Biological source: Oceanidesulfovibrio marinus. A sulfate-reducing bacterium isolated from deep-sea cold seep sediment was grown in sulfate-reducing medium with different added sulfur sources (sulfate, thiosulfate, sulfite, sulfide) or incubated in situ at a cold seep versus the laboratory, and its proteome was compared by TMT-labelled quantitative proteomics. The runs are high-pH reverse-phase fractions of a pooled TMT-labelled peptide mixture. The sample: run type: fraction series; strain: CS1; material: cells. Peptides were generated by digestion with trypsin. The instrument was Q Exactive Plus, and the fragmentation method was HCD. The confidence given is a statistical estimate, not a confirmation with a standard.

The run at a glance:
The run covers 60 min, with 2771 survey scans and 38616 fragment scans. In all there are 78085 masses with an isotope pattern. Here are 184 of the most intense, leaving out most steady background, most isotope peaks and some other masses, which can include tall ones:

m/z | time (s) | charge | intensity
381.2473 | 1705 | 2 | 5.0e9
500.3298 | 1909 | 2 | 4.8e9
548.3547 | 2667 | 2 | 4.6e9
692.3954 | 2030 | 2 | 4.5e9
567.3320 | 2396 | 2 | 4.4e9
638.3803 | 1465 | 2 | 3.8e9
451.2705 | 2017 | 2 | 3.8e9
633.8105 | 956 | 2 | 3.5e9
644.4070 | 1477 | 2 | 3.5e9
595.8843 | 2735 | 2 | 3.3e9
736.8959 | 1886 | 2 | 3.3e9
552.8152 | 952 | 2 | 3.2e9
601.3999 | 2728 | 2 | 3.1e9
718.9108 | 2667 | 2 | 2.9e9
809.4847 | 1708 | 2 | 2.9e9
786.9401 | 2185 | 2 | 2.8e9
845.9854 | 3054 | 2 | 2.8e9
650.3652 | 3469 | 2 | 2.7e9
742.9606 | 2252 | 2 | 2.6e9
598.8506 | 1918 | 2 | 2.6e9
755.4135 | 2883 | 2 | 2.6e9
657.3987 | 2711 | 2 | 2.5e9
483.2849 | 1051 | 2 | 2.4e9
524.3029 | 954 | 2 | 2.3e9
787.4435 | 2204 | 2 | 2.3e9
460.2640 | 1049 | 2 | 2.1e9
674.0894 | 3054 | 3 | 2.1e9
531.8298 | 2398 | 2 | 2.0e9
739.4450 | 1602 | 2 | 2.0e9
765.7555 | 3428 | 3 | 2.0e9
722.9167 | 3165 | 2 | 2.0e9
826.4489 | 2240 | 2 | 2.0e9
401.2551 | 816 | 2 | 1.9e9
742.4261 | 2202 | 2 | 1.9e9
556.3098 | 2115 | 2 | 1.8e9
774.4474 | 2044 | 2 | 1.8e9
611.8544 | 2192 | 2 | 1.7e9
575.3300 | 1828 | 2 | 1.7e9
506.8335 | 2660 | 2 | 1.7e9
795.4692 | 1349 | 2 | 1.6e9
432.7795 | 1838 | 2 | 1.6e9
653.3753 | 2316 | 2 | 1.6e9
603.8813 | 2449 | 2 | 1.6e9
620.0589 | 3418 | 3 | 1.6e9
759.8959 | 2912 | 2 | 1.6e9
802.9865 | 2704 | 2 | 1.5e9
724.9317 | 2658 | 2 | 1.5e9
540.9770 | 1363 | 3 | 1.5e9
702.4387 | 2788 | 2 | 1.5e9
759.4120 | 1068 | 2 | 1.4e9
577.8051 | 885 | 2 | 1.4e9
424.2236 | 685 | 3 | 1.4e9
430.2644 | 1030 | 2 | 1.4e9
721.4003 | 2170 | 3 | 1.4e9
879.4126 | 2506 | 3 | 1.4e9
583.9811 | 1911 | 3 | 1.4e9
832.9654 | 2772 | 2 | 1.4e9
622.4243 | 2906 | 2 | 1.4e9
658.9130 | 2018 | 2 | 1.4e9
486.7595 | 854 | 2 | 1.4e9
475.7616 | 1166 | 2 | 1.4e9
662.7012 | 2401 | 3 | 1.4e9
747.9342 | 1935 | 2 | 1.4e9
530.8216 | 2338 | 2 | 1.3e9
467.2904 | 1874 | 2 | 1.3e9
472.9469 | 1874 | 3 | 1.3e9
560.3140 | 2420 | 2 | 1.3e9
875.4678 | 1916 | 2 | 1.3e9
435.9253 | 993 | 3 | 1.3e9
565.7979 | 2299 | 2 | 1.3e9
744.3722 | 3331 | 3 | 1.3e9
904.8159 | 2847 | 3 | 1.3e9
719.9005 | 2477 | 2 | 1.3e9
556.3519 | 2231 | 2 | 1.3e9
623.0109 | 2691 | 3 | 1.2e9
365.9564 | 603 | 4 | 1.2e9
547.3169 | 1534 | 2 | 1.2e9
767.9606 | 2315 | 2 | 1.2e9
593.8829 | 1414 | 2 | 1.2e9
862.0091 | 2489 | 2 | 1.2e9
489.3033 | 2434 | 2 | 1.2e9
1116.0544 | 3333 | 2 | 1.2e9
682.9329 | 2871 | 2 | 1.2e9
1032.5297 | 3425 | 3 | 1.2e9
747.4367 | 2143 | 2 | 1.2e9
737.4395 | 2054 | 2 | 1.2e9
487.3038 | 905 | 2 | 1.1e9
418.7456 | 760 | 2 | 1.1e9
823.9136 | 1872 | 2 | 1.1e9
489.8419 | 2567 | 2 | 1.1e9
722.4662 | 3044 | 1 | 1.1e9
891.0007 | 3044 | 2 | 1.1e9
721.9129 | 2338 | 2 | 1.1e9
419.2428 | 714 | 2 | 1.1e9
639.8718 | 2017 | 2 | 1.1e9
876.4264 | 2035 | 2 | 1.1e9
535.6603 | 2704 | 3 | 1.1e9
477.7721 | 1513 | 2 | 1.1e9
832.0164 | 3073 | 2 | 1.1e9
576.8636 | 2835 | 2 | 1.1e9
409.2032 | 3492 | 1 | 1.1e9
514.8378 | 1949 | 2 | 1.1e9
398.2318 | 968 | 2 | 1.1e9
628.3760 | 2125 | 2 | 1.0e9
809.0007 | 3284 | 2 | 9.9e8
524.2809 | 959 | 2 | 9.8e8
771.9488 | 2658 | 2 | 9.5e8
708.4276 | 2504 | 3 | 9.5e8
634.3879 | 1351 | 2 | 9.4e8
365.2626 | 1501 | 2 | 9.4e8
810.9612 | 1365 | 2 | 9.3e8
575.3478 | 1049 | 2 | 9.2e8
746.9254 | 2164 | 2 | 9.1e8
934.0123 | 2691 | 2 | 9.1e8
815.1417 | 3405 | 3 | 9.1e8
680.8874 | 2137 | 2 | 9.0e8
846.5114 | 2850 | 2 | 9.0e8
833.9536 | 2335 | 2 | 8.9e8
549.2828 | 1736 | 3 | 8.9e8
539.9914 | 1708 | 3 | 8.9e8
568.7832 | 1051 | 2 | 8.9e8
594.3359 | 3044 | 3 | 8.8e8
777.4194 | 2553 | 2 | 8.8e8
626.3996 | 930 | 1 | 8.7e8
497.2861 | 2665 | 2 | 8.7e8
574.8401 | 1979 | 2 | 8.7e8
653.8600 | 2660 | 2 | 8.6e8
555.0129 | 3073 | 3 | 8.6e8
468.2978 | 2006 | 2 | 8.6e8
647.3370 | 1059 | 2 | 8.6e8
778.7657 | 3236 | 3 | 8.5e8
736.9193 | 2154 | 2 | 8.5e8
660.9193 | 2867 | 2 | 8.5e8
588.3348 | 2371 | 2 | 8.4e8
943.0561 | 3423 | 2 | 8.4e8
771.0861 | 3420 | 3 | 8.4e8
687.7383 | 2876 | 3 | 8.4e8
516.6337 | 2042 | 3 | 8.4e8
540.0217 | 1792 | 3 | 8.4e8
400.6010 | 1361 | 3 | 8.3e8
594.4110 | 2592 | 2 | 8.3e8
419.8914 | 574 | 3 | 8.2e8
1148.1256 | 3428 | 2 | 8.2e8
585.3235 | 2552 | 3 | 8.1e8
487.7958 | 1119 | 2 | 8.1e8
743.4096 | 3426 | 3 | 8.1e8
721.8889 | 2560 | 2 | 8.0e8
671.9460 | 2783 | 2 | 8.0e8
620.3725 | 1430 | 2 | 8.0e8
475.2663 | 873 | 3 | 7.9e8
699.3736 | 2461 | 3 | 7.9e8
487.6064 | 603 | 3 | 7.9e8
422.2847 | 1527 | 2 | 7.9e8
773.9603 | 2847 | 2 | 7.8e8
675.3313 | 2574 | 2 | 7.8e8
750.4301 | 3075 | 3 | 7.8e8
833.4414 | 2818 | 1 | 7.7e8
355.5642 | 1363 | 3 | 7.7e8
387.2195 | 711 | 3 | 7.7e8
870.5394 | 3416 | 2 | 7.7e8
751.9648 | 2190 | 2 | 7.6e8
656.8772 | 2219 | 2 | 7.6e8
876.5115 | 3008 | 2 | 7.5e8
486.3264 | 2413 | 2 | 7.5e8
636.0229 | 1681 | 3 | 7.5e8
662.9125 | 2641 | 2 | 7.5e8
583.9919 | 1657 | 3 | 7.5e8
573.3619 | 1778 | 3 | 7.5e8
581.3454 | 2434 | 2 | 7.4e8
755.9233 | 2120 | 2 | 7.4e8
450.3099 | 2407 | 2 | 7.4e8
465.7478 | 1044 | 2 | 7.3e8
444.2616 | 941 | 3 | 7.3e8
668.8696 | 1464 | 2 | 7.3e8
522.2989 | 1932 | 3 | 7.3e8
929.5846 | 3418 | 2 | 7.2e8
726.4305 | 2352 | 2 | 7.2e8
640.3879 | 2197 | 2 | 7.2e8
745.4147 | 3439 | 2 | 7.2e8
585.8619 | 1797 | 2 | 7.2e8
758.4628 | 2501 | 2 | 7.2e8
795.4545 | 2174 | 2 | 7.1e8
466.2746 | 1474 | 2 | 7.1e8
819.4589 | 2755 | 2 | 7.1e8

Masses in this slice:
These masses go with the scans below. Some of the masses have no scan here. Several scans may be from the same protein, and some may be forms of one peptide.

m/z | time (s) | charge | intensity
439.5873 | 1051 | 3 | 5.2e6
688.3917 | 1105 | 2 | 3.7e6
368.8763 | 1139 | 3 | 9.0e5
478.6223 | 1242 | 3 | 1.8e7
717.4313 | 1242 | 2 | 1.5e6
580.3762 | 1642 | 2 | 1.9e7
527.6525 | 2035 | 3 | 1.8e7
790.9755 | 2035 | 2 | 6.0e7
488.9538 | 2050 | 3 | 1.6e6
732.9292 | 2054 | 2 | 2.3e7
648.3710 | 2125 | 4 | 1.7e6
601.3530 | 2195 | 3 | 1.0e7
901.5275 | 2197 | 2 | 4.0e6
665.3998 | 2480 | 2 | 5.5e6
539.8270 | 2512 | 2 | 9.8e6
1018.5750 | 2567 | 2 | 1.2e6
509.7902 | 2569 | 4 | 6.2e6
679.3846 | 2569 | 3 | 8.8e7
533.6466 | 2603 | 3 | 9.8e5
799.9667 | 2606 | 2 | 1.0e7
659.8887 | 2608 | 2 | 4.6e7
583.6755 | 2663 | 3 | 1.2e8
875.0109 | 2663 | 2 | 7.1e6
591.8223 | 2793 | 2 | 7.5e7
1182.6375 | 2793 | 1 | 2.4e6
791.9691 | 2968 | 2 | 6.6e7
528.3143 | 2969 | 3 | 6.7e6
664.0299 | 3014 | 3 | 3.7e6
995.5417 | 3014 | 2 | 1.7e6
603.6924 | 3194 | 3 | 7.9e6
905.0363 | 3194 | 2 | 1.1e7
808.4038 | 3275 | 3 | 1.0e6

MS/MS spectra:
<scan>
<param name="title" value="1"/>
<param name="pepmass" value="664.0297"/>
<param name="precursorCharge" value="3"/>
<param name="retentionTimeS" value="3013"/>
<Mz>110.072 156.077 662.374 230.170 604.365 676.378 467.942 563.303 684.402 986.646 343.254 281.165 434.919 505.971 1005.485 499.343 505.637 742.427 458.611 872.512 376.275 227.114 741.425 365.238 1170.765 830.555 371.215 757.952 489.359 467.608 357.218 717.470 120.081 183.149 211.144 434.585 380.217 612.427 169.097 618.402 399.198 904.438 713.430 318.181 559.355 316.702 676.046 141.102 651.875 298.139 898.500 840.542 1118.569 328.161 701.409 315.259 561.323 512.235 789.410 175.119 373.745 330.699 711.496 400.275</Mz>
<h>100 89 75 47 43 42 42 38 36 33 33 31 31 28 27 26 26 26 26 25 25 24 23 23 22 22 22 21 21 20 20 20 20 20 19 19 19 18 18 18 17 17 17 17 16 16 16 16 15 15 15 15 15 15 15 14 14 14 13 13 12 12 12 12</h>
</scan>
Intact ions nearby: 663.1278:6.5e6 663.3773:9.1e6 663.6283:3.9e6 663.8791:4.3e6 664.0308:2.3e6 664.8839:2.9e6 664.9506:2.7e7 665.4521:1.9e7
What each peak is:
y1 +R: 175.119
y5: 559.355
y7 +DD: 789.410
y8 +D: 904.438
y9 +T: 1005.485
y10 +L: 1118.569
b3 +[TMT6plex]-TTM: 563.303
b4 +V: 662.374
b6 +PL: 872.512
cleaved tag: 230.170
Best match: [TMT6plex]-TTMVPLLTDDDIATVR
Conf.: very strong
Another precursor seems to contribute: [TMT6plex]-IGVIVELK[TMT6plex], 2+, precursor 664.95. Ions: y1 376.275, b2 400.275, y2 489.359, b3 499.343, b4 612.427, y3 618.402, b5 711.496, y4 717.470, y5 830.555, b6 840.542, y7 986.646

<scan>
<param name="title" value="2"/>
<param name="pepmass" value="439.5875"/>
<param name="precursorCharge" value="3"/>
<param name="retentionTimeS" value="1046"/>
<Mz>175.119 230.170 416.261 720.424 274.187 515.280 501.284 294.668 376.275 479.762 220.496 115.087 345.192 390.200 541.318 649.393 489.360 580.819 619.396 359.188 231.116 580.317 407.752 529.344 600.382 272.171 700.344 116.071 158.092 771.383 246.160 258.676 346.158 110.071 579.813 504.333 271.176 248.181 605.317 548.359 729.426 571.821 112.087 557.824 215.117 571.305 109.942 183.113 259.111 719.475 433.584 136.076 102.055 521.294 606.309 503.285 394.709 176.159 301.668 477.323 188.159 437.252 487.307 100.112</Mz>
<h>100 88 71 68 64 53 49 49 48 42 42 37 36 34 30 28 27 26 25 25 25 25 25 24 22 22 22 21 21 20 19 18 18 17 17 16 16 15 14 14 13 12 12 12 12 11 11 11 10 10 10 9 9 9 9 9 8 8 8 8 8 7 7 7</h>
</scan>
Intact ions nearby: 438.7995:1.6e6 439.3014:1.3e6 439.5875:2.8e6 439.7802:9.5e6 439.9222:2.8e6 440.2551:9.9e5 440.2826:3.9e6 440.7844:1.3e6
What each peak is:
y1 +R: 175.119
y4 +GAL: 416.261
y5 +L: 529.344
y6 +A: 600.382
y7 +E: 729.426
b3^2 +[TMT6plex]-SRD: 294.668
b4^2 +E: 359.188
b5^2 +A: 394.709
b7^2 +LG: 479.762
b8^2 +A: 515.280
b9^2 +L: 571.821
y1-17: 158.092
y2-17: 271.176
b3-17: 571.305
b4-17: 700.344
b5-17: 771.383
parent-18^3: 433.584
E immonium: 102.055
R-17 immonium: 112.087
cleaved tag: 230.170
Best match: [TMT6plex]-SRDEALGALR
Conf.: very strong

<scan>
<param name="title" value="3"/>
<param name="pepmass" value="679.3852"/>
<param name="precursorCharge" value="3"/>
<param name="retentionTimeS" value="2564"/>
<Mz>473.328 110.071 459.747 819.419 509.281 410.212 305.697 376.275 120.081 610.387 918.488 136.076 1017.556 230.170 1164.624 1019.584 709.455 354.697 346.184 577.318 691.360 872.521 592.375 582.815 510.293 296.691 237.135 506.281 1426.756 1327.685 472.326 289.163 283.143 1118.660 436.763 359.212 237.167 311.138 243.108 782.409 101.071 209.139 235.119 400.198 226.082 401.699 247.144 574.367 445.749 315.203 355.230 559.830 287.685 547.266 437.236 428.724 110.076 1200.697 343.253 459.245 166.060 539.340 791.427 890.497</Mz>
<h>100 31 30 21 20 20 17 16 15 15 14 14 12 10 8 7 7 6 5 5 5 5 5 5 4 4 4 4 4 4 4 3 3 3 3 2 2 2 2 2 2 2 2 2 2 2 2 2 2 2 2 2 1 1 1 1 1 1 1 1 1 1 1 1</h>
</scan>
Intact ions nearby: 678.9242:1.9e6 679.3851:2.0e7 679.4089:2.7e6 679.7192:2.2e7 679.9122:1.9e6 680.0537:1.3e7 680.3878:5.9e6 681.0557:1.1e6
What each peak is:
y1 +K[TMT6plex]: 376.275
y2 +P: 473.328
y2^2: 237.167
y3 +H: 610.387
y3^2: 305.697
y4 +V: 709.455
y4^2: 355.230
y5 +Y: 872.521
y5^2: 436.763
y6 +F: 1019.584
y6^2: 510.293
y7 +V: 1118.660
y7^2: 559.830
b1 +[TMT6plex]-E: 359.212
b2 +F: 506.281
b3 +A: 577.318
b4 +N: 691.360
b5 +Q: 819.419
b6 +V: 918.488
b7 +V: 1017.556
b8 +F: 1164.624
b9 +Y: 1327.685
b10 +V: 1426.756
b11^2 +H: 782.409
y3-18: 592.375
y8-17: 1200.697
a5: 791.427
a6: 890.497
int. VH-28: 209.139
int. HP: 235.119
int. VH: 237.135
int. NQ: 243.108
int. VF: 247.144
int. FY-28: 283.143
int. FY: 311.138
int. YVH: 400.198
int. FYVH: 547.266
Q immonium: 101.071
H immonium: 110.071
F immonium: 120.081
Y immonium: 136.076
cleaved tag: 230.170
Best match: [TMT6plex]-EFANQVVFYVHPK[TMT6plex]
Conf.: very strong

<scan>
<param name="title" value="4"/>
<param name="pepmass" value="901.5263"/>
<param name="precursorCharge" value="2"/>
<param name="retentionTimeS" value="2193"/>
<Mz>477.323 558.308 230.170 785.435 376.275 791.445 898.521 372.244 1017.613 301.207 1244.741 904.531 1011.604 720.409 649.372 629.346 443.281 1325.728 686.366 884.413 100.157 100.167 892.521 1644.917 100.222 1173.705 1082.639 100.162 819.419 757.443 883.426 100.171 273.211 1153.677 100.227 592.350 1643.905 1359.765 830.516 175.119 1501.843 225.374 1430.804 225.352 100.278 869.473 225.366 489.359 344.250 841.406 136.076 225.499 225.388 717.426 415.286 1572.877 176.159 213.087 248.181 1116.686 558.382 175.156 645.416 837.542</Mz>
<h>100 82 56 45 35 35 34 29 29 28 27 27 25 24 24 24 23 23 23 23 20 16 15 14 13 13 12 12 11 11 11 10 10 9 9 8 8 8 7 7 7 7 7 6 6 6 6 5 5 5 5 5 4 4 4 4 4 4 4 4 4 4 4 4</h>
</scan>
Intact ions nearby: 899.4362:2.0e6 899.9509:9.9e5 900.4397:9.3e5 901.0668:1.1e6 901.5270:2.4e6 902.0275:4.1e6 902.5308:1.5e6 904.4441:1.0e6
What each peak is:
y1 +K[TMT6plex]: 376.275
y2 +T: 477.323
y3 +D: 592.350
y4 +G: 649.372
y5 +A: 720.409
y6 +A: 791.445
y7 +I: 904.531
y8 +I: 1017.613
y9 +V: 1116.686
y10 +G: 1173.705
y11 +A: 1244.741
y12 +D: 1359.765
y13 +A: 1430.804
y14 +A: 1501.843
b1 +[TMT6plex]-A: 301.207
b2 +A: 372.244
b3 +A: 443.281
b4 +D: 558.308
b5 +A: 629.346
b6 +G: 686.366
b7 +V: 785.435
b8 +I: 898.521
b9 +I: 1011.604
b10 +A: 1082.639
b11 +A: 1153.677
b13 +GD: 1325.728
a1: 273.211
a2: 344.250
a3: 415.286
a7: 757.443
parent-18^2: 892.521
cleaved tag: 230.170
Best match: [TMT6plex]-AAADAGVIIAAGDTK[TMT6plex]
Conf.: very strong

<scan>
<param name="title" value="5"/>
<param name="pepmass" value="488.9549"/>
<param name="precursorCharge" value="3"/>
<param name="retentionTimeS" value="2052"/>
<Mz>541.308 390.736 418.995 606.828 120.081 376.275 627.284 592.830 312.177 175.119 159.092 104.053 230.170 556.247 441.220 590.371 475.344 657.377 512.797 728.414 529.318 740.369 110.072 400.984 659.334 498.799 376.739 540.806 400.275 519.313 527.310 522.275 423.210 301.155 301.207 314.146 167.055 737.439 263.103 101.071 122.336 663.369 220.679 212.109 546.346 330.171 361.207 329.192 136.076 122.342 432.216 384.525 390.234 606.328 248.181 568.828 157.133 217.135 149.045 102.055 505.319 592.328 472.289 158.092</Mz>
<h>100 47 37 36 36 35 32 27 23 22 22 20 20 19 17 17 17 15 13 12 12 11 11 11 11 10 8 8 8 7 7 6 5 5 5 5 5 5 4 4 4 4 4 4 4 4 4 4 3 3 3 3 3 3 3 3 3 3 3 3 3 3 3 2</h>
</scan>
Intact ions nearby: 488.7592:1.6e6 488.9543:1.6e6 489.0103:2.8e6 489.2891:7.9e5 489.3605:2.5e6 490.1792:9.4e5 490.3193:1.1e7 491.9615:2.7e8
What each peak is:
y1 +K[TMT6plex]: 376.275
y2 +V: 475.344
y3 +D: 590.371
y4 +F: 737.439
b1 +[TMT6plex]-A: 301.207
b2 +V: 400.275
b3 +E: 529.318
b4 +Q: 657.377
b5 +A: 728.414
Q immonium: 101.071
E immonium: 102.055
F immonium: 120.081
cleaved tag: 230.170
Best match: [TMT6plex]-AVEQAFDVK[TMT6plex]
Conf.: very strong

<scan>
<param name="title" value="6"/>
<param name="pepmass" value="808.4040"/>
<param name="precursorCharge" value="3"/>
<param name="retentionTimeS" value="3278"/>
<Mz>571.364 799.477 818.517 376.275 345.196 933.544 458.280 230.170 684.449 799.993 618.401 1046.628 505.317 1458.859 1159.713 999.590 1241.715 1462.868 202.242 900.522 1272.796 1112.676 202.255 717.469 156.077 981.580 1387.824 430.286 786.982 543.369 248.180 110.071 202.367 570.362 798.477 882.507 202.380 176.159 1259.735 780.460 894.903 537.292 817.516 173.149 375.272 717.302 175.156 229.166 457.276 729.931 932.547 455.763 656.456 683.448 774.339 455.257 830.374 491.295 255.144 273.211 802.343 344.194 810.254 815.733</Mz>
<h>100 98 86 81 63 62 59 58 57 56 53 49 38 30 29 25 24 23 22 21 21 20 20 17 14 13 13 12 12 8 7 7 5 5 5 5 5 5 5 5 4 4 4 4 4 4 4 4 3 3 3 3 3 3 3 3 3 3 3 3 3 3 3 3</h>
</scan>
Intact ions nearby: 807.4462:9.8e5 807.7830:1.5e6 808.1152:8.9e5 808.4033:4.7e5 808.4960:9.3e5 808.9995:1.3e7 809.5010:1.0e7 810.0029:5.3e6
What each peak is: none made
Best match: unassigned

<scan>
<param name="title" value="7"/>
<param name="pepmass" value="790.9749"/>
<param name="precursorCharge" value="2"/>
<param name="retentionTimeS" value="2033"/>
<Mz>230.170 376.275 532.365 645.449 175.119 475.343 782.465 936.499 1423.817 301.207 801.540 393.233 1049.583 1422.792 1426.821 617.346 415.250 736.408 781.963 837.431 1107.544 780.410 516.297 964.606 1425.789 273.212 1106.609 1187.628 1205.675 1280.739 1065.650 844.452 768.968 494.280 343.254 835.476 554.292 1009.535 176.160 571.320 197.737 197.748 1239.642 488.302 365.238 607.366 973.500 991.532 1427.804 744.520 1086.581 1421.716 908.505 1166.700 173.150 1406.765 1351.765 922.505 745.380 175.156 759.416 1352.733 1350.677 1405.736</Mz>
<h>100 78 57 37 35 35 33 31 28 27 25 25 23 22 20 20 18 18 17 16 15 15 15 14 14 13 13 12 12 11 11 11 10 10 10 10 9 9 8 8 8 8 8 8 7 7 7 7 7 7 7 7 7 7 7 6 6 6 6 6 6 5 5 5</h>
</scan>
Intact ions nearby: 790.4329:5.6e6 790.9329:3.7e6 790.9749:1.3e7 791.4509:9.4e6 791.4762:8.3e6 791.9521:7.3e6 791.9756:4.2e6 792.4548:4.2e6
What each peak is:
y1 +K[TMT6plex]: 376.275
y2 +V: 475.343
y3 +G: 532.365
y4 +I: 645.449
y5 +V: 744.520
y6 +G: 801.540
y7 +Y: 964.606
y8 +T: 1065.650
y9 +T: 1166.700
y10 +N: 1280.739
b1 +[TMT6plex]-A: 301.207
b2 +N: 415.250
b3 +T: 516.297
b4 +T: 617.346
b5 +Y: 780.410
b6 +G: 837.431
b7 +V: 936.499
b8 +I: 1049.583
b9 +G: 1106.609
b10 +V: 1205.675
a1: 273.212
a3: 488.302
a7: 908.505
parent-18^2: 781.963
parent-17^2: 782.465
cleaved tag: 230.170
Best match: [TMT6plex]-ANTTYGVIGVK[TMT6plex]
Conf.: very strong
Another precursor seems to contribute: [TMT6plex]-YTLEVSSPGLER, 2+, precursor 790.43. Ions: y1 175.119, b2 494.280, y5 571.320, b3 607.366, b4 736.408, y7 745.380, b5 835.476, y8 844.452, b6 922.505, y9 973.500, b7 1009.535, y10 1086.581, y11 1187.628, b11 1405.736

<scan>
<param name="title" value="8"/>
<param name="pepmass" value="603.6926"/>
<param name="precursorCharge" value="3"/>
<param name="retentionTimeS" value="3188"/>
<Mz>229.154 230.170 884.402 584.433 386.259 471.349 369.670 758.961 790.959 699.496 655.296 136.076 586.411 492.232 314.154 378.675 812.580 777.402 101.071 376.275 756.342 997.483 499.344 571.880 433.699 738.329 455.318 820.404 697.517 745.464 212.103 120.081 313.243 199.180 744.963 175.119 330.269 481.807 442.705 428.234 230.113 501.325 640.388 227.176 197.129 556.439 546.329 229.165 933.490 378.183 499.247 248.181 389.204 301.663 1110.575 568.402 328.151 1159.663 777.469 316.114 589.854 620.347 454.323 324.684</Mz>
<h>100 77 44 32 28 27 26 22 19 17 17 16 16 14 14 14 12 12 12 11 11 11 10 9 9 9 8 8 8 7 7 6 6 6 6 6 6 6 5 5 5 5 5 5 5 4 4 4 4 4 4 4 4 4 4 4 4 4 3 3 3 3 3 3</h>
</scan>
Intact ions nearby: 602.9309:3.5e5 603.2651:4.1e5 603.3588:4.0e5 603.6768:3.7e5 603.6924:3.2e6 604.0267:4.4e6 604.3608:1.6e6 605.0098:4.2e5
What each peak is:
y2 +PL: 229.154
y3 +K[TMT6plex]: 586.411
y4 +L: 699.496
y5 +L: 812.580
b2 +[TMT6plex]-M[Oxidation]D: 492.232
b3 +Y: 655.296
b4 +T: 756.342
b5 +Q: 884.402
b6 +I: 997.483
b7 +L: 1110.575
b9^2 +LK[TMT6plex]: 790.959
y3-18: 568.402
b2-64: 428.234
b4-18: 738.329
b5-64: 820.404
b6-64: 933.490
b8-64: 1159.663
int. LLK[TMT6plex]: 584.433
int. ILLK[TMT6plex]: 697.517
Q immonium: 101.071
Y immonium: 136.076
cleaved tag: 230.170
Best match: [TMT6plex]-M[Oxidation]DYTQILLK[TMT6plex]PL
Conf.: very strong

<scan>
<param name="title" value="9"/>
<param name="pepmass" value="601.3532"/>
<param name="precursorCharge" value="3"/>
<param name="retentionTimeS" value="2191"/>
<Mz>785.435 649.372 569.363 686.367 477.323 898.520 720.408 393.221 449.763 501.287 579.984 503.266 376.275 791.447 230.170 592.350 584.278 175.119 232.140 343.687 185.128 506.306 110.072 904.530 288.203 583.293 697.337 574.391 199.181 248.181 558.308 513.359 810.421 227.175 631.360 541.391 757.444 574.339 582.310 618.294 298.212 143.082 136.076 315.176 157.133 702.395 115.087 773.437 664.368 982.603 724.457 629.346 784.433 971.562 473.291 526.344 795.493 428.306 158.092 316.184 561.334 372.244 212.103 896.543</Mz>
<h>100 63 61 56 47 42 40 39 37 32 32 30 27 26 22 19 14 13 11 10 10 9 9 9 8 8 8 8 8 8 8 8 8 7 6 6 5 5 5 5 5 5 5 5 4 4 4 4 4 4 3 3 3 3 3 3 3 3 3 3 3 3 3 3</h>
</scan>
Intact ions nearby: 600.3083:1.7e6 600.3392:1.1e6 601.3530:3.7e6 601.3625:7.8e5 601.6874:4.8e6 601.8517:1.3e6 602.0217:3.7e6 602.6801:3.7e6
The same neutral mass as scan 4, in a different charge state and at about the same time. The peaks in common include scan 4's b8, y1, y2, y3, y4, y5, y6 and y7.
What each peak is:
y1 +K[TMT6plex]: 376.275
y2 +T: 477.323
y3 +D: 592.350
y4 +G: 649.372
y5 +A: 720.408
y6 +A: 791.447
y7 +I: 904.530
y14^3: 501.287
b2 +[TMT6plex]-AA: 372.244
b4 +AD: 558.308
b5 +A: 629.346
b6 +G: 686.367
b7 +V: 785.435
b8 +I: 898.520
y3-18: 574.339
y4-18: 631.360
y4-18^2: 316.184
y5-18: 702.395
y6-18: 773.437
a7: 757.444
int. AA-28: 115.087
int. AA: 143.082
int. IA-28: 157.133
int. IA: 185.128
int. II-28: 199.181
int. II: 227.175
int. IIA: 298.212
cleaved tag: 230.170
Best match: [TMT6plex]-AAADAGVIIAAGDTK[TMT6plex]
Conf.: very strong
Another precursor seems to contribute: [TMT6plex]-LGLPGGATVLDNVHGR, 3+, precursor 602.35. Ions: y1 175.119, y2 232.140, b3 513.359, y5 582.310, y6 697.337, b6 724.457, b7 795.493, y7 810.421, b8 896.543

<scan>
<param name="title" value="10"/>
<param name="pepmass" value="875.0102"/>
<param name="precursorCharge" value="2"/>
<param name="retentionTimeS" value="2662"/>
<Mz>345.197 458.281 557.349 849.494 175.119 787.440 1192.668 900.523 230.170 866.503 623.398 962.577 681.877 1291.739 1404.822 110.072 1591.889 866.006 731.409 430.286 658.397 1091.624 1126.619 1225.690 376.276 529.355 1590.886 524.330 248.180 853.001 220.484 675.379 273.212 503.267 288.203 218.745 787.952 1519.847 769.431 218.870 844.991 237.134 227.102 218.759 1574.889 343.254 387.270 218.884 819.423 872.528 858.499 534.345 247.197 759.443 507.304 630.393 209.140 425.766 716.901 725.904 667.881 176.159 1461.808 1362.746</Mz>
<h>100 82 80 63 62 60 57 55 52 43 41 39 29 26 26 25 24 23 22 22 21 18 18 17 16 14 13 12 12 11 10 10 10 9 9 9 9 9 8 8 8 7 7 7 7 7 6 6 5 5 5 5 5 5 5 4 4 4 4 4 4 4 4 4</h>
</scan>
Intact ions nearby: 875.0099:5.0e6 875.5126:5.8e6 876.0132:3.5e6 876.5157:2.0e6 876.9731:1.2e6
What each peak is:
y1 +R: 175.119
y2 +L: 288.203
y3 +V: 387.270
y4 +H: 524.330
y5 +V: 623.398
y7 +PE: 849.494
y8 +L: 962.577
y9 +E: 1091.624
y10 +T: 1192.668
y11 +V: 1291.739
y12 +L: 1404.822
b1 +[TMT6plex]-D: 345.197
b2 +L: 458.281
b3 +V: 557.349
b4 +T: 658.397
b5 +E: 787.440
b6 +L: 900.523
b8 +PE: 1126.619
b9 +V: 1225.690
b10 +H: 1362.746
b10^2: 681.877
b11 +V: 1461.808
b11^2: 731.409
b12 +L: 1574.889
b12^2: 787.952
y4-17: 507.304
b5-18: 769.431
a2: 430.286
a3: 529.355
a5: 759.443
a6: 872.528
parent-18^2: 866.006
parent-17^2: 866.503
int. VH-28: 209.140
int. PE: 227.102
int. VH: 237.134
int. PEVHVL: 675.379
H immonium: 110.072
cleaved tag: 230.170
Best match: [TMT6plex]-DLVTELPEVHVLR
Conf.: very strong

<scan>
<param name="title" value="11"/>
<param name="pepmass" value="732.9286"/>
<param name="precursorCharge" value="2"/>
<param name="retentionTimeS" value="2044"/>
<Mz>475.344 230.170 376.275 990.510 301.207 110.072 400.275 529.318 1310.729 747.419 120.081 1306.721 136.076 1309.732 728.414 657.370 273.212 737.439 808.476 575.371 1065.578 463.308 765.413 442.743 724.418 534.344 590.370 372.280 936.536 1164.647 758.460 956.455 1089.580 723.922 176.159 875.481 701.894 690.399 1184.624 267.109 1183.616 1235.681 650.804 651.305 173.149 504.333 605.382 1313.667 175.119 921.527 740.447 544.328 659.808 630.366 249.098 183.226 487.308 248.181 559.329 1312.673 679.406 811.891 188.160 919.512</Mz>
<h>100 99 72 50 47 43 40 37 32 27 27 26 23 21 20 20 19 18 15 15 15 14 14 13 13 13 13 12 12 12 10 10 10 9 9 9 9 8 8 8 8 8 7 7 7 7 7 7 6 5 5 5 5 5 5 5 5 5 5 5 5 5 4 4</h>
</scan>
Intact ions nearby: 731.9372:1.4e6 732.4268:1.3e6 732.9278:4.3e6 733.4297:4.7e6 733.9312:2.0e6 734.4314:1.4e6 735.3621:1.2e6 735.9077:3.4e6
Same neutral mass as scan 5, at another charge and at about the same time. Recurring here: scan 5's b2, b3, b4, b5, y1, y2, y3 and y4.
What each peak is:
y1 +K[TMT6plex]: 376.275
y2 +V: 475.344
y3 +D: 590.370
y4 +F: 737.439
y5 +A: 808.476
y6 +Q: 936.536
y7 +E: 1065.578
y8 +V: 1164.647
b1 +[TMT6plex]-A: 301.207
b2 +V: 400.275
b3 +E: 529.318
b4 +Q: 657.370
b5 +A: 728.414
b6 +F: 875.481
b7 +D: 990.510
b8 +V: 1089.580
y6-17: 919.512
a1: 273.212
a2: 372.280
parent-18^2: 723.922
parent-17^2: 724.418
F immonium: 120.081
cleaved tag: 230.170
Best match: [TMT6plex]-AVEQAFDVK[TMT6plex]
Conf.: very strong
Another precursor seems to contribute: [TMT6plex]-GVTGLTYFDEHGDAQK[TMT6plex], 3+, precursor 732.72. Ions: b3 487.308, y2 504.333, b4 544.328, y3 575.371, y4 690.399, y5 747.419, b6 758.460, b7 921.527, b9 1183.616

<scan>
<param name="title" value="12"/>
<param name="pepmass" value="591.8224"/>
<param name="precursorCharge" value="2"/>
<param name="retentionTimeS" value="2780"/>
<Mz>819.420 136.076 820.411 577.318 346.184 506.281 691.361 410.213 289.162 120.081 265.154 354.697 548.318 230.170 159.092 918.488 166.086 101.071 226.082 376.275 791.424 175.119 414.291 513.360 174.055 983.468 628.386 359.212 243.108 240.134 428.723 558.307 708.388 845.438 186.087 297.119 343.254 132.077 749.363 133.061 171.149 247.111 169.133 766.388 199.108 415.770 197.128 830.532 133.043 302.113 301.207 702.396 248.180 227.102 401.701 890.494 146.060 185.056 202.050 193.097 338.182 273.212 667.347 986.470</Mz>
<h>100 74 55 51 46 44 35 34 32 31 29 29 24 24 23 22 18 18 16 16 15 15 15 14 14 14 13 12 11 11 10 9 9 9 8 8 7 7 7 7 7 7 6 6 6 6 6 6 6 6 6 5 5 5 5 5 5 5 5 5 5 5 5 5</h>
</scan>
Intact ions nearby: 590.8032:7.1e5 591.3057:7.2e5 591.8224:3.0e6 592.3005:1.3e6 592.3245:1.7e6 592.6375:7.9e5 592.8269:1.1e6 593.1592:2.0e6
Relative to scan 3, the neutral mass is about 853.50 Da lighter. Recurring here: scan 3's b1, b2, b3, b4, b5 and b6. Shifted by that mass: that scan's y6 to 166.086 (y1 here), y7 to 265.154 (y2 here).
What each peak is:
y1 +F: 166.086
y2 +V: 265.154
b1 +[TMT6plex]-E: 359.212
b2 +F: 506.281
b3 +A: 577.318
b4 +N: 691.361
b5 +Q: 819.420
b6 +V: 918.488
a5: 791.424
a6: 890.494
Q immonium: 101.071
F immonium: 120.081
cleaved tag: 230.170
Best match: [TMT6plex]-EFANQVVF
Conf.: very strong

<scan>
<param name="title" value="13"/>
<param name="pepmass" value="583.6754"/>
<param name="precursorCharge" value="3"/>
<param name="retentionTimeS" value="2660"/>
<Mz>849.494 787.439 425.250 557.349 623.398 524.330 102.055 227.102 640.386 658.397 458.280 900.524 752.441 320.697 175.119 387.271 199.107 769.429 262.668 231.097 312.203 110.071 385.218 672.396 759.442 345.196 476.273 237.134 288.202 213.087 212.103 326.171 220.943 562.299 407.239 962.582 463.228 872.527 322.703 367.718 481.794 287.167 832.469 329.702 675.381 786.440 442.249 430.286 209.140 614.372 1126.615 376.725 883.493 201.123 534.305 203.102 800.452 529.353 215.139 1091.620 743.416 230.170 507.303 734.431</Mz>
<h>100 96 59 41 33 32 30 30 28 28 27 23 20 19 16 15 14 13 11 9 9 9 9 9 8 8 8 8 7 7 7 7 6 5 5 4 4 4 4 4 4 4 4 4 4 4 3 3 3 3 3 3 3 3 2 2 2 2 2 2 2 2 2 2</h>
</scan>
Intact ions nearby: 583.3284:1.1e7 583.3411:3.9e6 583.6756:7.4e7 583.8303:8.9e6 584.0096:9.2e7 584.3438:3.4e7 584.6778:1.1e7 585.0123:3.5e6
The same neutral mass as scan 10, at another charge and at about the same time. Shared peaks include scan 10's y1, y2, y3, y4, y5, y7, y8 and y9.
What each peak is:
y1 +R: 175.119
y2 +L: 288.202
y3 +V: 387.271
y4 +H: 524.330
y4^2: 262.668
y5 +V: 623.398
y5^2: 312.203
y6 +E: 752.441
y6^2: 376.725
y7 +P: 849.494
y7^2: 425.250
y8 +L: 962.582
y8^2: 481.794
y9 +E: 1091.620
b1 +[TMT6plex]-D: 345.196
b2 +L: 458.280
b3 +V: 557.349
b4 +T: 658.397
b5 +E: 787.439
b6 +L: 900.524
b8 +PE: 1126.615
y4-17: 507.303
y6-18: 734.431
y6-18^2: 367.718
y7-17: 832.469
b4-18: 640.386
b5-18: 769.429
a2: 430.286
a3: 529.353
a5: 759.442
a6: 872.527
int. PE-28: 199.107
int. VT: 201.123
int. TE-28: 203.102
int. VH-28: 209.140
int. TE-18: 213.087
int. PE: 227.102
int. TE: 231.097
int. VH: 237.134
int. PEV: 326.171
int. PEVH: 463.228
int. PEVHV: 562.299
int. PEVHVL: 675.381
E immonium: 102.055
H immonium: 110.071
cleaved tag: 230.170
Best match: [TMT6plex]-DLVTELPEVHVLR
Conf.: very strong

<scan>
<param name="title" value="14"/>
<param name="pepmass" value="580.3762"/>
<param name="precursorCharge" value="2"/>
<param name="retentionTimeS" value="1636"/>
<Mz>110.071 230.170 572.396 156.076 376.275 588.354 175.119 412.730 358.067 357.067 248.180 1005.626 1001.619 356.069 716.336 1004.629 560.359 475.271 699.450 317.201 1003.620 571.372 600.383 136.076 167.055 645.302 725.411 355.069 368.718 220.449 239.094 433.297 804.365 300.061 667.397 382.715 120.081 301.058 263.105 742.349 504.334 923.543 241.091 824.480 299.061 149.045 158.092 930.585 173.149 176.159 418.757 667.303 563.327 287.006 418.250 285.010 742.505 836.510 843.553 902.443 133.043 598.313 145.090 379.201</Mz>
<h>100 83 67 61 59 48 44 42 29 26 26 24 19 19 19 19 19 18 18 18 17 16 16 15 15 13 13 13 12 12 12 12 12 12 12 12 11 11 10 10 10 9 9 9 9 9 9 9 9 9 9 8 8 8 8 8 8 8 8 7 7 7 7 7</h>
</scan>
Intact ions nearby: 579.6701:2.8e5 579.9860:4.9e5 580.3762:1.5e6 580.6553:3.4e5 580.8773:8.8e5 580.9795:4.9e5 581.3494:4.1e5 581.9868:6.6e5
What each peak is:
y1 +K[TMT6plex]: 376.275
y3 +PV: 572.396
y5 +GL: 742.505
y6 +T: 843.553
b1 +[TMT6plex]-S: 317.201
b2 +T: 418.250
b3 +G: 475.271
b4 +L: 588.354
b5-18: 667.397
a4: 560.359
parent-18^2: 571.372
cleaved tag: 230.170
Best match: [TMT6plex]-STGLPVK[TMT6plex]
Conf.: strong
Another precursor seems to contribute: [TMT6plex]-DEGNAVSHVQLLAR, 3+, precursor 579.99. Ions: y1 175.119, y5 600.383, b4 645.302, y6 699.450, b5 716.336, y7 836.510, b7 902.443, y8 923.543

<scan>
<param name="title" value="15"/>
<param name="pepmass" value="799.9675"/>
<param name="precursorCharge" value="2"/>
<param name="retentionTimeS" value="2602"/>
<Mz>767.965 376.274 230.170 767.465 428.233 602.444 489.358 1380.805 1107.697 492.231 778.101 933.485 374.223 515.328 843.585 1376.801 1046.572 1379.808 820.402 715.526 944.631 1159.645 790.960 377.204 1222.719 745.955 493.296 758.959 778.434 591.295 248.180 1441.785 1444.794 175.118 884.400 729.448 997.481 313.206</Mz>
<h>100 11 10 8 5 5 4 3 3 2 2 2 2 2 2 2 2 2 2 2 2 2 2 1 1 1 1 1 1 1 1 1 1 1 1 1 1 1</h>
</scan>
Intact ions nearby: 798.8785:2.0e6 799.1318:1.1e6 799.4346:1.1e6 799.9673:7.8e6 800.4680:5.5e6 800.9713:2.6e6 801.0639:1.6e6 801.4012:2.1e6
Compared with scan 8, this peptide measures about 210.14 Da lighter. Shared peaks include that scan's b2, b5 and b6. Shifted by that mass: that scan's y3 to 376.274 (y1 here), y4 to 489.358 (y2 here), y5 to 602.444 (y3 here).
What each peak is:
y1 +K[TMT6plex]: 376.274
y2 +L: 489.358
y3 +L: 602.444
y4 +I: 715.526
y5 +Q: 843.585
y6 +T: 944.631
y7 +Y: 1107.697
y8 +D: 1222.719
b1 +[TMT6plex]-M[Oxidation]: 377.204
b2 +D: 492.231
b5 +YTQ: 884.400
b6 +I: 997.481
b2-64: 428.233
b3-64: 591.295
b5-64: 820.402
b6-64: 933.485
b7-64: 1046.572
b8-64: 1159.645
parent-64^2: 767.965
parent-18^2: 790.960
cleaved tag: 230.170
Best match: [TMT6plex]-M[Oxidation]DYTQILLK[TMT6plex]
Conf.: very strong

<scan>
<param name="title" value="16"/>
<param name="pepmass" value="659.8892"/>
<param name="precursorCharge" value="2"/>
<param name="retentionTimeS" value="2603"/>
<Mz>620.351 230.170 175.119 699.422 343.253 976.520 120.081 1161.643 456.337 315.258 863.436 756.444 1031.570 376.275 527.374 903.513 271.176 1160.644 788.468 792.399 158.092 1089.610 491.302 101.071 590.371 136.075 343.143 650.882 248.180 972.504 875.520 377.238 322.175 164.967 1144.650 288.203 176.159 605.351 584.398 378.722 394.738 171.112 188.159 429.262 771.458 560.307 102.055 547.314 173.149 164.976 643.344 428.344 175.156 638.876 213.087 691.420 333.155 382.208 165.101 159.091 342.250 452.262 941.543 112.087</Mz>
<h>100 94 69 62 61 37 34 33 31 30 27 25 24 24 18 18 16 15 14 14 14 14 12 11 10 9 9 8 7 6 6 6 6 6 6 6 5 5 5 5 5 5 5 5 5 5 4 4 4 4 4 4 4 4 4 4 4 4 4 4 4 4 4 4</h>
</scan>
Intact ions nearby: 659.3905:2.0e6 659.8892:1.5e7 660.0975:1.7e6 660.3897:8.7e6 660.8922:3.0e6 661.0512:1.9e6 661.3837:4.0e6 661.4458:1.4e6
What each peak is:
y1 +R: 175.119
y2 +I: 288.203
y5 +GFQ: 620.351
y7 +GD: 792.399
y8 +A: 863.436
y9 +L: 976.520
b1 +[TMT6plex]-L: 343.253
b2 +L: 456.337
b3 +A: 527.374
b4 +G: 584.398
b5 +D: 699.422
b6 +G: 756.444
b7 +F: 903.513
b8 +Q: 1031.570
b9 +I: 1144.650
y1-17: 158.092
y2-17: 271.176
a1: 315.258
a2: 428.344
a7: 875.520
parent-18^2: 650.882
int. GFQ: 333.155
Q immonium: 101.071
R-17 immonium: 112.087
F immonium: 120.081
cleaved tag: 230.170
Best match: [TMT6plex]-LLAGDGFQIR
Conf.: very strong

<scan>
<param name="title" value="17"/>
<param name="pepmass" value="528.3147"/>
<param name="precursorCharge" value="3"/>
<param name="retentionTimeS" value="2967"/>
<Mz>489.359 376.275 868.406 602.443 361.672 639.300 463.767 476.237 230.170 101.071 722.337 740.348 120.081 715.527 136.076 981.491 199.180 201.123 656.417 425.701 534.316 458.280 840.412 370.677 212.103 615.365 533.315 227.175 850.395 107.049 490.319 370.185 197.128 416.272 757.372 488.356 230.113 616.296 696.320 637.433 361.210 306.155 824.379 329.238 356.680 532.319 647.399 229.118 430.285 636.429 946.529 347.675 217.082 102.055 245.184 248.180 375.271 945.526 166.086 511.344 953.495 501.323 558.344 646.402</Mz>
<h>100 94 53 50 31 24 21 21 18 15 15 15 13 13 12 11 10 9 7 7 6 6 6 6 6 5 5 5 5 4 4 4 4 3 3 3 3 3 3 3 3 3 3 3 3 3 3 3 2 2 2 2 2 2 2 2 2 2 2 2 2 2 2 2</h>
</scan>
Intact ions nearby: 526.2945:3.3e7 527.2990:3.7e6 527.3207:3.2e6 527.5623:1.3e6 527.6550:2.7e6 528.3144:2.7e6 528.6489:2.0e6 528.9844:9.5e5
Against scan 15, this peptide measures about 16.00 Da lighter. Shared peaks include that scan's y1, y2, y3 and y4. Moved by the same mass: that scan's b1 to 361.210, b2 to 476.237, b5 to 868.406, b6 to 981.491.
What each peak is:
y1 +K[TMT6plex]: 376.275
y2 +L: 489.359
y2^2: 245.184
y3 +L: 602.443
y4 +I: 715.527
b1 +[TMT6plex]-M: 361.210
b2 +D: 476.237
b3 +Y: 639.300
b4 +T: 740.348
b5 +Q: 868.406
b6 +I: 981.491
b4-18: 722.337
b5-18: 850.395
a5: 840.412
a6: 953.495
int. IL-28: 199.180
int. TQ-18: 212.103
int. IL: 227.175
int. TQ: 230.113
Q immonium: 101.071
Y immonium: 136.076
cleaved tag: 230.170
Best match: [TMT6plex]-MDYTQILLK[TMT6plex]
Conf.: very strong

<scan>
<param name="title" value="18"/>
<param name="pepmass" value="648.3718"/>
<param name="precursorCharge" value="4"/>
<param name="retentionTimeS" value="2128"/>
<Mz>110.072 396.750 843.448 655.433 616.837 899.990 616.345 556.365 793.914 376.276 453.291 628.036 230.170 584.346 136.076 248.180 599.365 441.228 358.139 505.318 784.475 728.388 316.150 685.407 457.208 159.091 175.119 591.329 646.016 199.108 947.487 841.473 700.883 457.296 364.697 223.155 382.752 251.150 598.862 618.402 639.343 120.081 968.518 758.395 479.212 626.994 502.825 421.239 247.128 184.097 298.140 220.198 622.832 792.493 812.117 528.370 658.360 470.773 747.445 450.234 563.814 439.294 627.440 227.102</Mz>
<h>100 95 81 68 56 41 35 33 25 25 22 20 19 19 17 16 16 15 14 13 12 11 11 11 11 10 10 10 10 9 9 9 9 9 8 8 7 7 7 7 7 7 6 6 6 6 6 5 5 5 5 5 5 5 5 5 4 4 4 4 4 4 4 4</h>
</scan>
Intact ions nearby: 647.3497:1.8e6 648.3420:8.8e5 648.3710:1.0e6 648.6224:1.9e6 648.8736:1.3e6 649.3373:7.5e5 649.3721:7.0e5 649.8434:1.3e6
What each peak is:
y1 +K[TMT6plex]: 376.276
y2 +E: 505.318
y3 +L: 618.402
y4 +E: 747.445
y9^2: 622.832
y10^2 +R: 700.883
y11^2 +D: 758.395
y12^2 +A: 793.914
y13^2 +V: 843.448
y14^2 +I: 899.990
y15^2 +H: 968.518
y15^3: 646.016
b3 +[TMT6plex]-GLG: 457.296
b4 +V: 556.365
b5 +V: 655.433
b6 +H: 792.493
b6^2: 396.750
b7^2 +I: 453.291
b8^2 +V: 502.825
b17^3: 658.360
a4: 528.370
a5: 627.440
int. HI-28: 223.155
int. HI: 251.150
H immonium: 110.072
cleaved tag: 230.170
Best match: [TMT6plex]-GLGVVHIVADRPPSSEELEK[TMT6plex]
Conf.: very strong

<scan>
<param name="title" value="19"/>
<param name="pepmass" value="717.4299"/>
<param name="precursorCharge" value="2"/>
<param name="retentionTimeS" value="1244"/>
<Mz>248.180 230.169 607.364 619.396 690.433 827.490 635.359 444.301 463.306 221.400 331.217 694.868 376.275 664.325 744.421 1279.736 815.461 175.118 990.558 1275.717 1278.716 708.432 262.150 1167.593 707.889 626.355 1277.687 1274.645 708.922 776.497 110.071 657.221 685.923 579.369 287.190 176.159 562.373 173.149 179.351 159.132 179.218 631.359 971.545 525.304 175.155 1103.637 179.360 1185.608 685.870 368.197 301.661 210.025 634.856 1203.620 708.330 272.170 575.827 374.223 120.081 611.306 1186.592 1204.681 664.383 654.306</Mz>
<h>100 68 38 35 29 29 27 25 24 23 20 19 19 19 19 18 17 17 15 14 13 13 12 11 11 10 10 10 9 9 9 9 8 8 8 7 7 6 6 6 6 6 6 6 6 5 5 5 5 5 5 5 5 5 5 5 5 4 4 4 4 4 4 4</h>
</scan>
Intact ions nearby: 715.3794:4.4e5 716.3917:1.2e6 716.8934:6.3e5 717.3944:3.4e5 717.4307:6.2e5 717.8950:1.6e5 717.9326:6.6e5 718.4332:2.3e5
What each peak is:
y1 +K[TMT6plex]: 376.275
y2 +S: 463.306
y3 +V: 562.373
y4 +G: 619.396
y5 +A: 690.433
y6 +H: 827.490
y7 +Y: 990.558
y8 +L: 1103.637
b1 +[TMT6plex]-T: 331.217
b2 +L: 444.301
b3 +Y: 607.364
b4 +H: 744.421
b5 +A: 815.461
b7 +GV: 971.545
a3: 579.369
H immonium: 110.071
cleaved tag: 230.169
Best match: [TMT6plex]-TLYHAGVSK[TMT6plex]
Conf.: very strong

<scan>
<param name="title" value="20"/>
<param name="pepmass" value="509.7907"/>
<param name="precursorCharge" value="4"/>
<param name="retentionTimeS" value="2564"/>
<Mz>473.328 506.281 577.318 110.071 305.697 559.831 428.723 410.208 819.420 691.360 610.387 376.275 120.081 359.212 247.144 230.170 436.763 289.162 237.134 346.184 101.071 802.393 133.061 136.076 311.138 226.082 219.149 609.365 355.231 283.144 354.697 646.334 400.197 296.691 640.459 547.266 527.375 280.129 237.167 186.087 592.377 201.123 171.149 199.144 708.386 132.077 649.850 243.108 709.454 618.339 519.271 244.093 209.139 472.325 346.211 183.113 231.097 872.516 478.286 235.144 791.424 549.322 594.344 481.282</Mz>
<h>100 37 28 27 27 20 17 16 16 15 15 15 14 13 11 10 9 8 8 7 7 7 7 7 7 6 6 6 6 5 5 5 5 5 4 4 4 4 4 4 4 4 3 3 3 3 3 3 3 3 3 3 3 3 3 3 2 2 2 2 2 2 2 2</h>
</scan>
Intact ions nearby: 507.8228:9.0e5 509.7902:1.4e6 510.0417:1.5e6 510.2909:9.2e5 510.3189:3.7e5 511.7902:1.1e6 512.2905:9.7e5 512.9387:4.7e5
The same neutral mass as scan 3, at another charge and at about the same time. The peaks in common include that scan's y2^2, y3, y3^2, y4, y4^2, y5, y5^2 and y7^2.
What each peak is:
y1 +K[TMT6plex]: 376.275
y2 +P: 473.328
y2^2: 237.167
y3 +H: 610.387
y3^2: 305.697
y4 +V: 709.454
y4^2: 355.231
y5 +Y: 872.516
y5^2: 436.763
y7^2 +VF: 559.831
y8^2 +V: 609.365
b1 +[TMT6plex]-E: 359.212
b2 +F: 506.281
b3 +A: 577.318
b4 +N: 691.360
b5 +Q: 819.420
y3-18: 592.377
b5-17: 802.393
a2: 478.286
a3: 549.322
a5: 791.424
int. VV-28: 171.149
int. AN: 186.087
int. VV: 199.144
int. VH-28: 209.139
int. VF-28: 219.149
int. VH: 237.134
int. NQ: 243.108
int. VF: 247.144
int. FY-28: 283.144
int. FY: 311.138
int. VVF: 346.211
int. YVH: 400.197
int. VFY: 410.208
int. FYVH: 547.266
Q immonium: 101.071
H immonium: 110.071
F immonium: 120.081
Y immonium: 136.076
cleaved tag: 230.170
Best match: [TMT6plex]-EFANQVVFYVHPK[TMT6plex]
Conf.: very strong

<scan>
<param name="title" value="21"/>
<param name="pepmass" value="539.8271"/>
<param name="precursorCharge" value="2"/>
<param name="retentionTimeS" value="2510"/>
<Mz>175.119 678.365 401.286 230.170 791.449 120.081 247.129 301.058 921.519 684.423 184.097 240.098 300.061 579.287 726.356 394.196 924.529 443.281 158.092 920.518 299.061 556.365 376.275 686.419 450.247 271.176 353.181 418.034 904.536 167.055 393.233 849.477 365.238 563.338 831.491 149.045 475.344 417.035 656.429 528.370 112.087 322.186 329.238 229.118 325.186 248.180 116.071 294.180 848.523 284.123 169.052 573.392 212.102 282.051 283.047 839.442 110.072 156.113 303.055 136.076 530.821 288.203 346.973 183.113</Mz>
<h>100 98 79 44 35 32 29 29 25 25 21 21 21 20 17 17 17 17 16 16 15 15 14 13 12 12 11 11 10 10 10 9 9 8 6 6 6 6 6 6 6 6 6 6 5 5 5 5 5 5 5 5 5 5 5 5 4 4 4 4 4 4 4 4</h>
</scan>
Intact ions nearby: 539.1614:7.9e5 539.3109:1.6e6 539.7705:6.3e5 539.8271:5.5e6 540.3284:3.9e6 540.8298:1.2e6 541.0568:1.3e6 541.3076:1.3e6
What each peak is:
y1 +R: 175.119
y2 +L: 288.203
y3 +L: 401.286
y6 +GLD: 686.419
b1 +[TMT6plex]-Y: 393.233
b3 +GL: 563.338
b4 +D: 678.365
b5 +L: 791.449
b6 +L: 904.536
y1-17: 158.092
y2-17: 271.176
a1: 365.238
parent-18^2: 530.821
int. LD: 229.118
R-17 immonium: 112.087
Y immonium: 136.076
cleaved tag: 230.170
Best match: [TMT6plex]-YGLDLLR
Conf.: very strong

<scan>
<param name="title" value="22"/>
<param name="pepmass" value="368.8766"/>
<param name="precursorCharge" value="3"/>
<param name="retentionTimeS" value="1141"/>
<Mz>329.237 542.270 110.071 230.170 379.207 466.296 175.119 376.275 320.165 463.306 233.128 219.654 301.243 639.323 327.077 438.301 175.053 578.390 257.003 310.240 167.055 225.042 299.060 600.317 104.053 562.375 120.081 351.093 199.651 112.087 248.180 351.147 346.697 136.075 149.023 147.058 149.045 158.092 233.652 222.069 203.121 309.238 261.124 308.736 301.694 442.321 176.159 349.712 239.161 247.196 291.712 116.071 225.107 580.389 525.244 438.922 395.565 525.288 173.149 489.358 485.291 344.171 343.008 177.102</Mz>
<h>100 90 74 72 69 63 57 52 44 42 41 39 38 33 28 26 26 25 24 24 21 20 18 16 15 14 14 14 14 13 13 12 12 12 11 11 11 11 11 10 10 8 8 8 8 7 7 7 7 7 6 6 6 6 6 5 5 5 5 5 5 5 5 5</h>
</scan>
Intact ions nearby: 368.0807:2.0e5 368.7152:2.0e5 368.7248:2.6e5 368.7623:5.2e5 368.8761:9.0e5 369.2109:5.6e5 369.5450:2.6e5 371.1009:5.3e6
What each peak is:
y1 +R: 175.119
y3 +GF: 379.207
y4 +Y: 542.270
y5 +P: 639.323
y5^2: 320.165
b1 +[TMT6plex]-V: 329.237
b2 +H: 466.296
b2^2: 233.652
y1-17: 158.092
y4-17: 525.244
a1: 301.243
a2: 438.301
int. PY-28: 233.128
int. PY: 261.124
H immonium: 110.071
R-17 immonium: 112.087
F immonium: 120.081
Y immonium: 136.075
cleaved tag: 230.170
Best match: [TMT6plex]-VHPYGFR
Conf.: strong

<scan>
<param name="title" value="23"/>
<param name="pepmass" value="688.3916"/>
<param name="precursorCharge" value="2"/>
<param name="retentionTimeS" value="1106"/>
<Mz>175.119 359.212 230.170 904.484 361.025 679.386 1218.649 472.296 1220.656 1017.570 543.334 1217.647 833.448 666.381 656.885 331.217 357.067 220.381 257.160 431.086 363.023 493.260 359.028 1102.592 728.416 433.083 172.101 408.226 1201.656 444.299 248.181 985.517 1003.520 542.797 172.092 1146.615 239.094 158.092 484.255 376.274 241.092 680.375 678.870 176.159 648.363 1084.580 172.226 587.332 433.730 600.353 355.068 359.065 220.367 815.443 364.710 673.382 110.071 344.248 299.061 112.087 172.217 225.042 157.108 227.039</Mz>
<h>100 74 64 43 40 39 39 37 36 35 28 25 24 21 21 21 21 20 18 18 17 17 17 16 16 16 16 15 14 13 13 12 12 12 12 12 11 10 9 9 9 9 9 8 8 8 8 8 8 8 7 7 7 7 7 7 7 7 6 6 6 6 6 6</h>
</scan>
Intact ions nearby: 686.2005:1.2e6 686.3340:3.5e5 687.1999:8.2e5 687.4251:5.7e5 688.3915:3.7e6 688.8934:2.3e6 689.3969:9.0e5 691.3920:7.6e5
What each peak is:
y1 +R: 175.119
y6: 648.363
y8 +GQ: 833.448
y9 +A: 904.484
y10 +I: 1017.570
b1 +[TMT6plex]-E: 359.212
b2 +I: 472.296
b3 +A: 543.334
b4 +G: 600.353
b5 +Q: 728.416
b6 +S: 815.443
b8 +ST: 1003.520
b9 +V: 1102.592
b10 +V: 1201.656
y1-18: 157.108
y1-17: 158.092
y2-17: 257.160
y8-18^2: 408.226
b8-18: 985.517
b9-18: 1084.580
a1: 331.217
a2: 444.299
parent-18^2: 679.386
R-17 immonium: 112.087
cleaved tag: 230.170
Best match: [TMT6plex]-EIAGQSSTVVR
Conf.: very strong

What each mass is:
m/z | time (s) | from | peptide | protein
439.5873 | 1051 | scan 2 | [TMT6plex]-SRDEALGALR | V-type ATP synthase subunit I (A0ABX6NF28)
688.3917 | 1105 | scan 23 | [TMT6plex]-EIAGQSSTVVR | hypE
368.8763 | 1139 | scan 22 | [TMT6plex]-VHPYGFR | rpsC
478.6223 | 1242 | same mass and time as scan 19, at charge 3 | [TMT6plex]-TLYHAGVSK[TMT6plex] | rpsC
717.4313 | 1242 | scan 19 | [TMT6plex]-TLYHAGVSK[TMT6plex] | rpsC
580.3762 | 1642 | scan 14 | [TMT6plex]-STGLPVK[TMT6plex] | Anaerobic ribonucleoside-triphosphate reductase activating protein (A0ABX6NJN9)
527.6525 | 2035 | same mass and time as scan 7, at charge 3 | [TMT6plex]-ANTTYGVIGVK[TMT6plex] | rpsC
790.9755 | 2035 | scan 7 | [TMT6plex]-ANTTYGVIGVK[TMT6plex] | rpsC
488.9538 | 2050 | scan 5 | [TMT6plex]-AVEQAFDVK[TMT6plex] | rplW
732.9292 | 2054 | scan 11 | [TMT6plex]-AVEQAFDVK[TMT6plex] | rplW
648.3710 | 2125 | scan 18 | [TMT6plex]-GLGVVHIVADRPPSSEELEK[TMT6plex] | V-type ATP synthase subunit I (A0ABX6NF28)
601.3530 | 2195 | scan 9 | [TMT6plex]-AAADAGVIIAAGDTK[TMT6plex] | hypE
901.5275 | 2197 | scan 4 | [TMT6plex]-AAADAGVIIAAGDTK[TMT6plex] | hypE
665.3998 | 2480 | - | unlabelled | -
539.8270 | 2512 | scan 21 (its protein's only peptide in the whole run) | [TMT6plex]-YGLDLLR | xylB (rests on one peptide)
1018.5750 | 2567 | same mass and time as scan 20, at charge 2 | [TMT6plex]-EFANQVVFYVHPK[TMT6plex] | rplW
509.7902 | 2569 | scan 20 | [TMT6plex]-EFANQVVFYVHPK[TMT6plex] | rplW
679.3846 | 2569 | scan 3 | [TMT6plex]-EFANQVVFYVHPK[TMT6plex] | rplW
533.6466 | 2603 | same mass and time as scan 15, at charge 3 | [TMT6plex]-M[Oxidation]DYTQILLK[TMT6plex] | rplW
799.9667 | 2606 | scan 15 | [TMT6plex]-M[Oxidation]DYTQILLK[TMT6plex] | rplW
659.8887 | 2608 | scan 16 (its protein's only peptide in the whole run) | [TMT6plex]-LLAGDGFQIR | Methyltransferase domain-containing protein (A0ABX6NCL6) (rests on one peptide)
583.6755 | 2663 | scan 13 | [TMT6plex]-DLVTELPEVHVLR | hypE
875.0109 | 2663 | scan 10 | [TMT6plex]-DLVTELPEVHVLR | hypE
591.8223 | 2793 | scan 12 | [TMT6plex]-EFANQVVF | rplW
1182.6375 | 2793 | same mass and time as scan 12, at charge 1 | [TMT6plex]-EFANQVVF | rplW
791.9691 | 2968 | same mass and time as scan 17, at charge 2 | [TMT6plex]-MDYTQILLK[TMT6plex] | rplW
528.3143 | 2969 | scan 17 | [TMT6plex]-MDYTQILLK[TMT6plex] | rplW
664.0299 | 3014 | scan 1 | [TMT6plex]-TTMVPLLTDDDIATVR | Anaerobic ribonucleoside-triphosphate reductase activating protein (A0ABX6NJN9)
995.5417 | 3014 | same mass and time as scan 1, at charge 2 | [TMT6plex]-TTMVPLLTDDDIATVR | Anaerobic ribonucleoside-triphosphate reductase activating protein (A0ABX6NJN9)
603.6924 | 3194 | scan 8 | [TMT6plex]-M[Oxidation]DYTQILLK[TMT6plex]PL | rplW
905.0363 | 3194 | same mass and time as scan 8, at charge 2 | [TMT6plex]-M[Oxidation]DYTQILLK[TMT6plex]PL | rplW
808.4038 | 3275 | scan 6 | unlabelled | -

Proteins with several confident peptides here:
- Scans 1 and 14: 2 peptides of Anaerobic ribonucleoside-triphosphate reductase activating protein (E8L03_16025, A0ABX6NJN9). These scans cover residues 117-123 and 192-207 of its 236 residues.
- Scans 2 and 18: 2 peptides of V-type ATP synthase subunit I (E8L03_09880, A0ABX6NF28). These scans cover residues 16-45 of its 610 residues.
- Scans 3, 5, 8, 11, 12, 15, 17 and 20: 5 peptides of Large ribosomal subunit protein uL23 (rplW, A0A6P1ZCS1). These scans cover residues 1-11, 21-33 and 42-50 of its 96 residues.
- Scans 4, 9, 10, 13 and 23: 3 peptides of Hydrogenase expression/formation protein HypE (hypE, A0ABX6NI24). These scans cover residues 116-130, 206-218 and 231-241 of its 342 residues.
- Scans 7, 19 and 22: 3 peptides of Small ribosomal subunit protein uS3 (rpsC, A0A6P1ZF95). These scans cover residues 5-11, 45-53 and 188-198 of its 213 residues.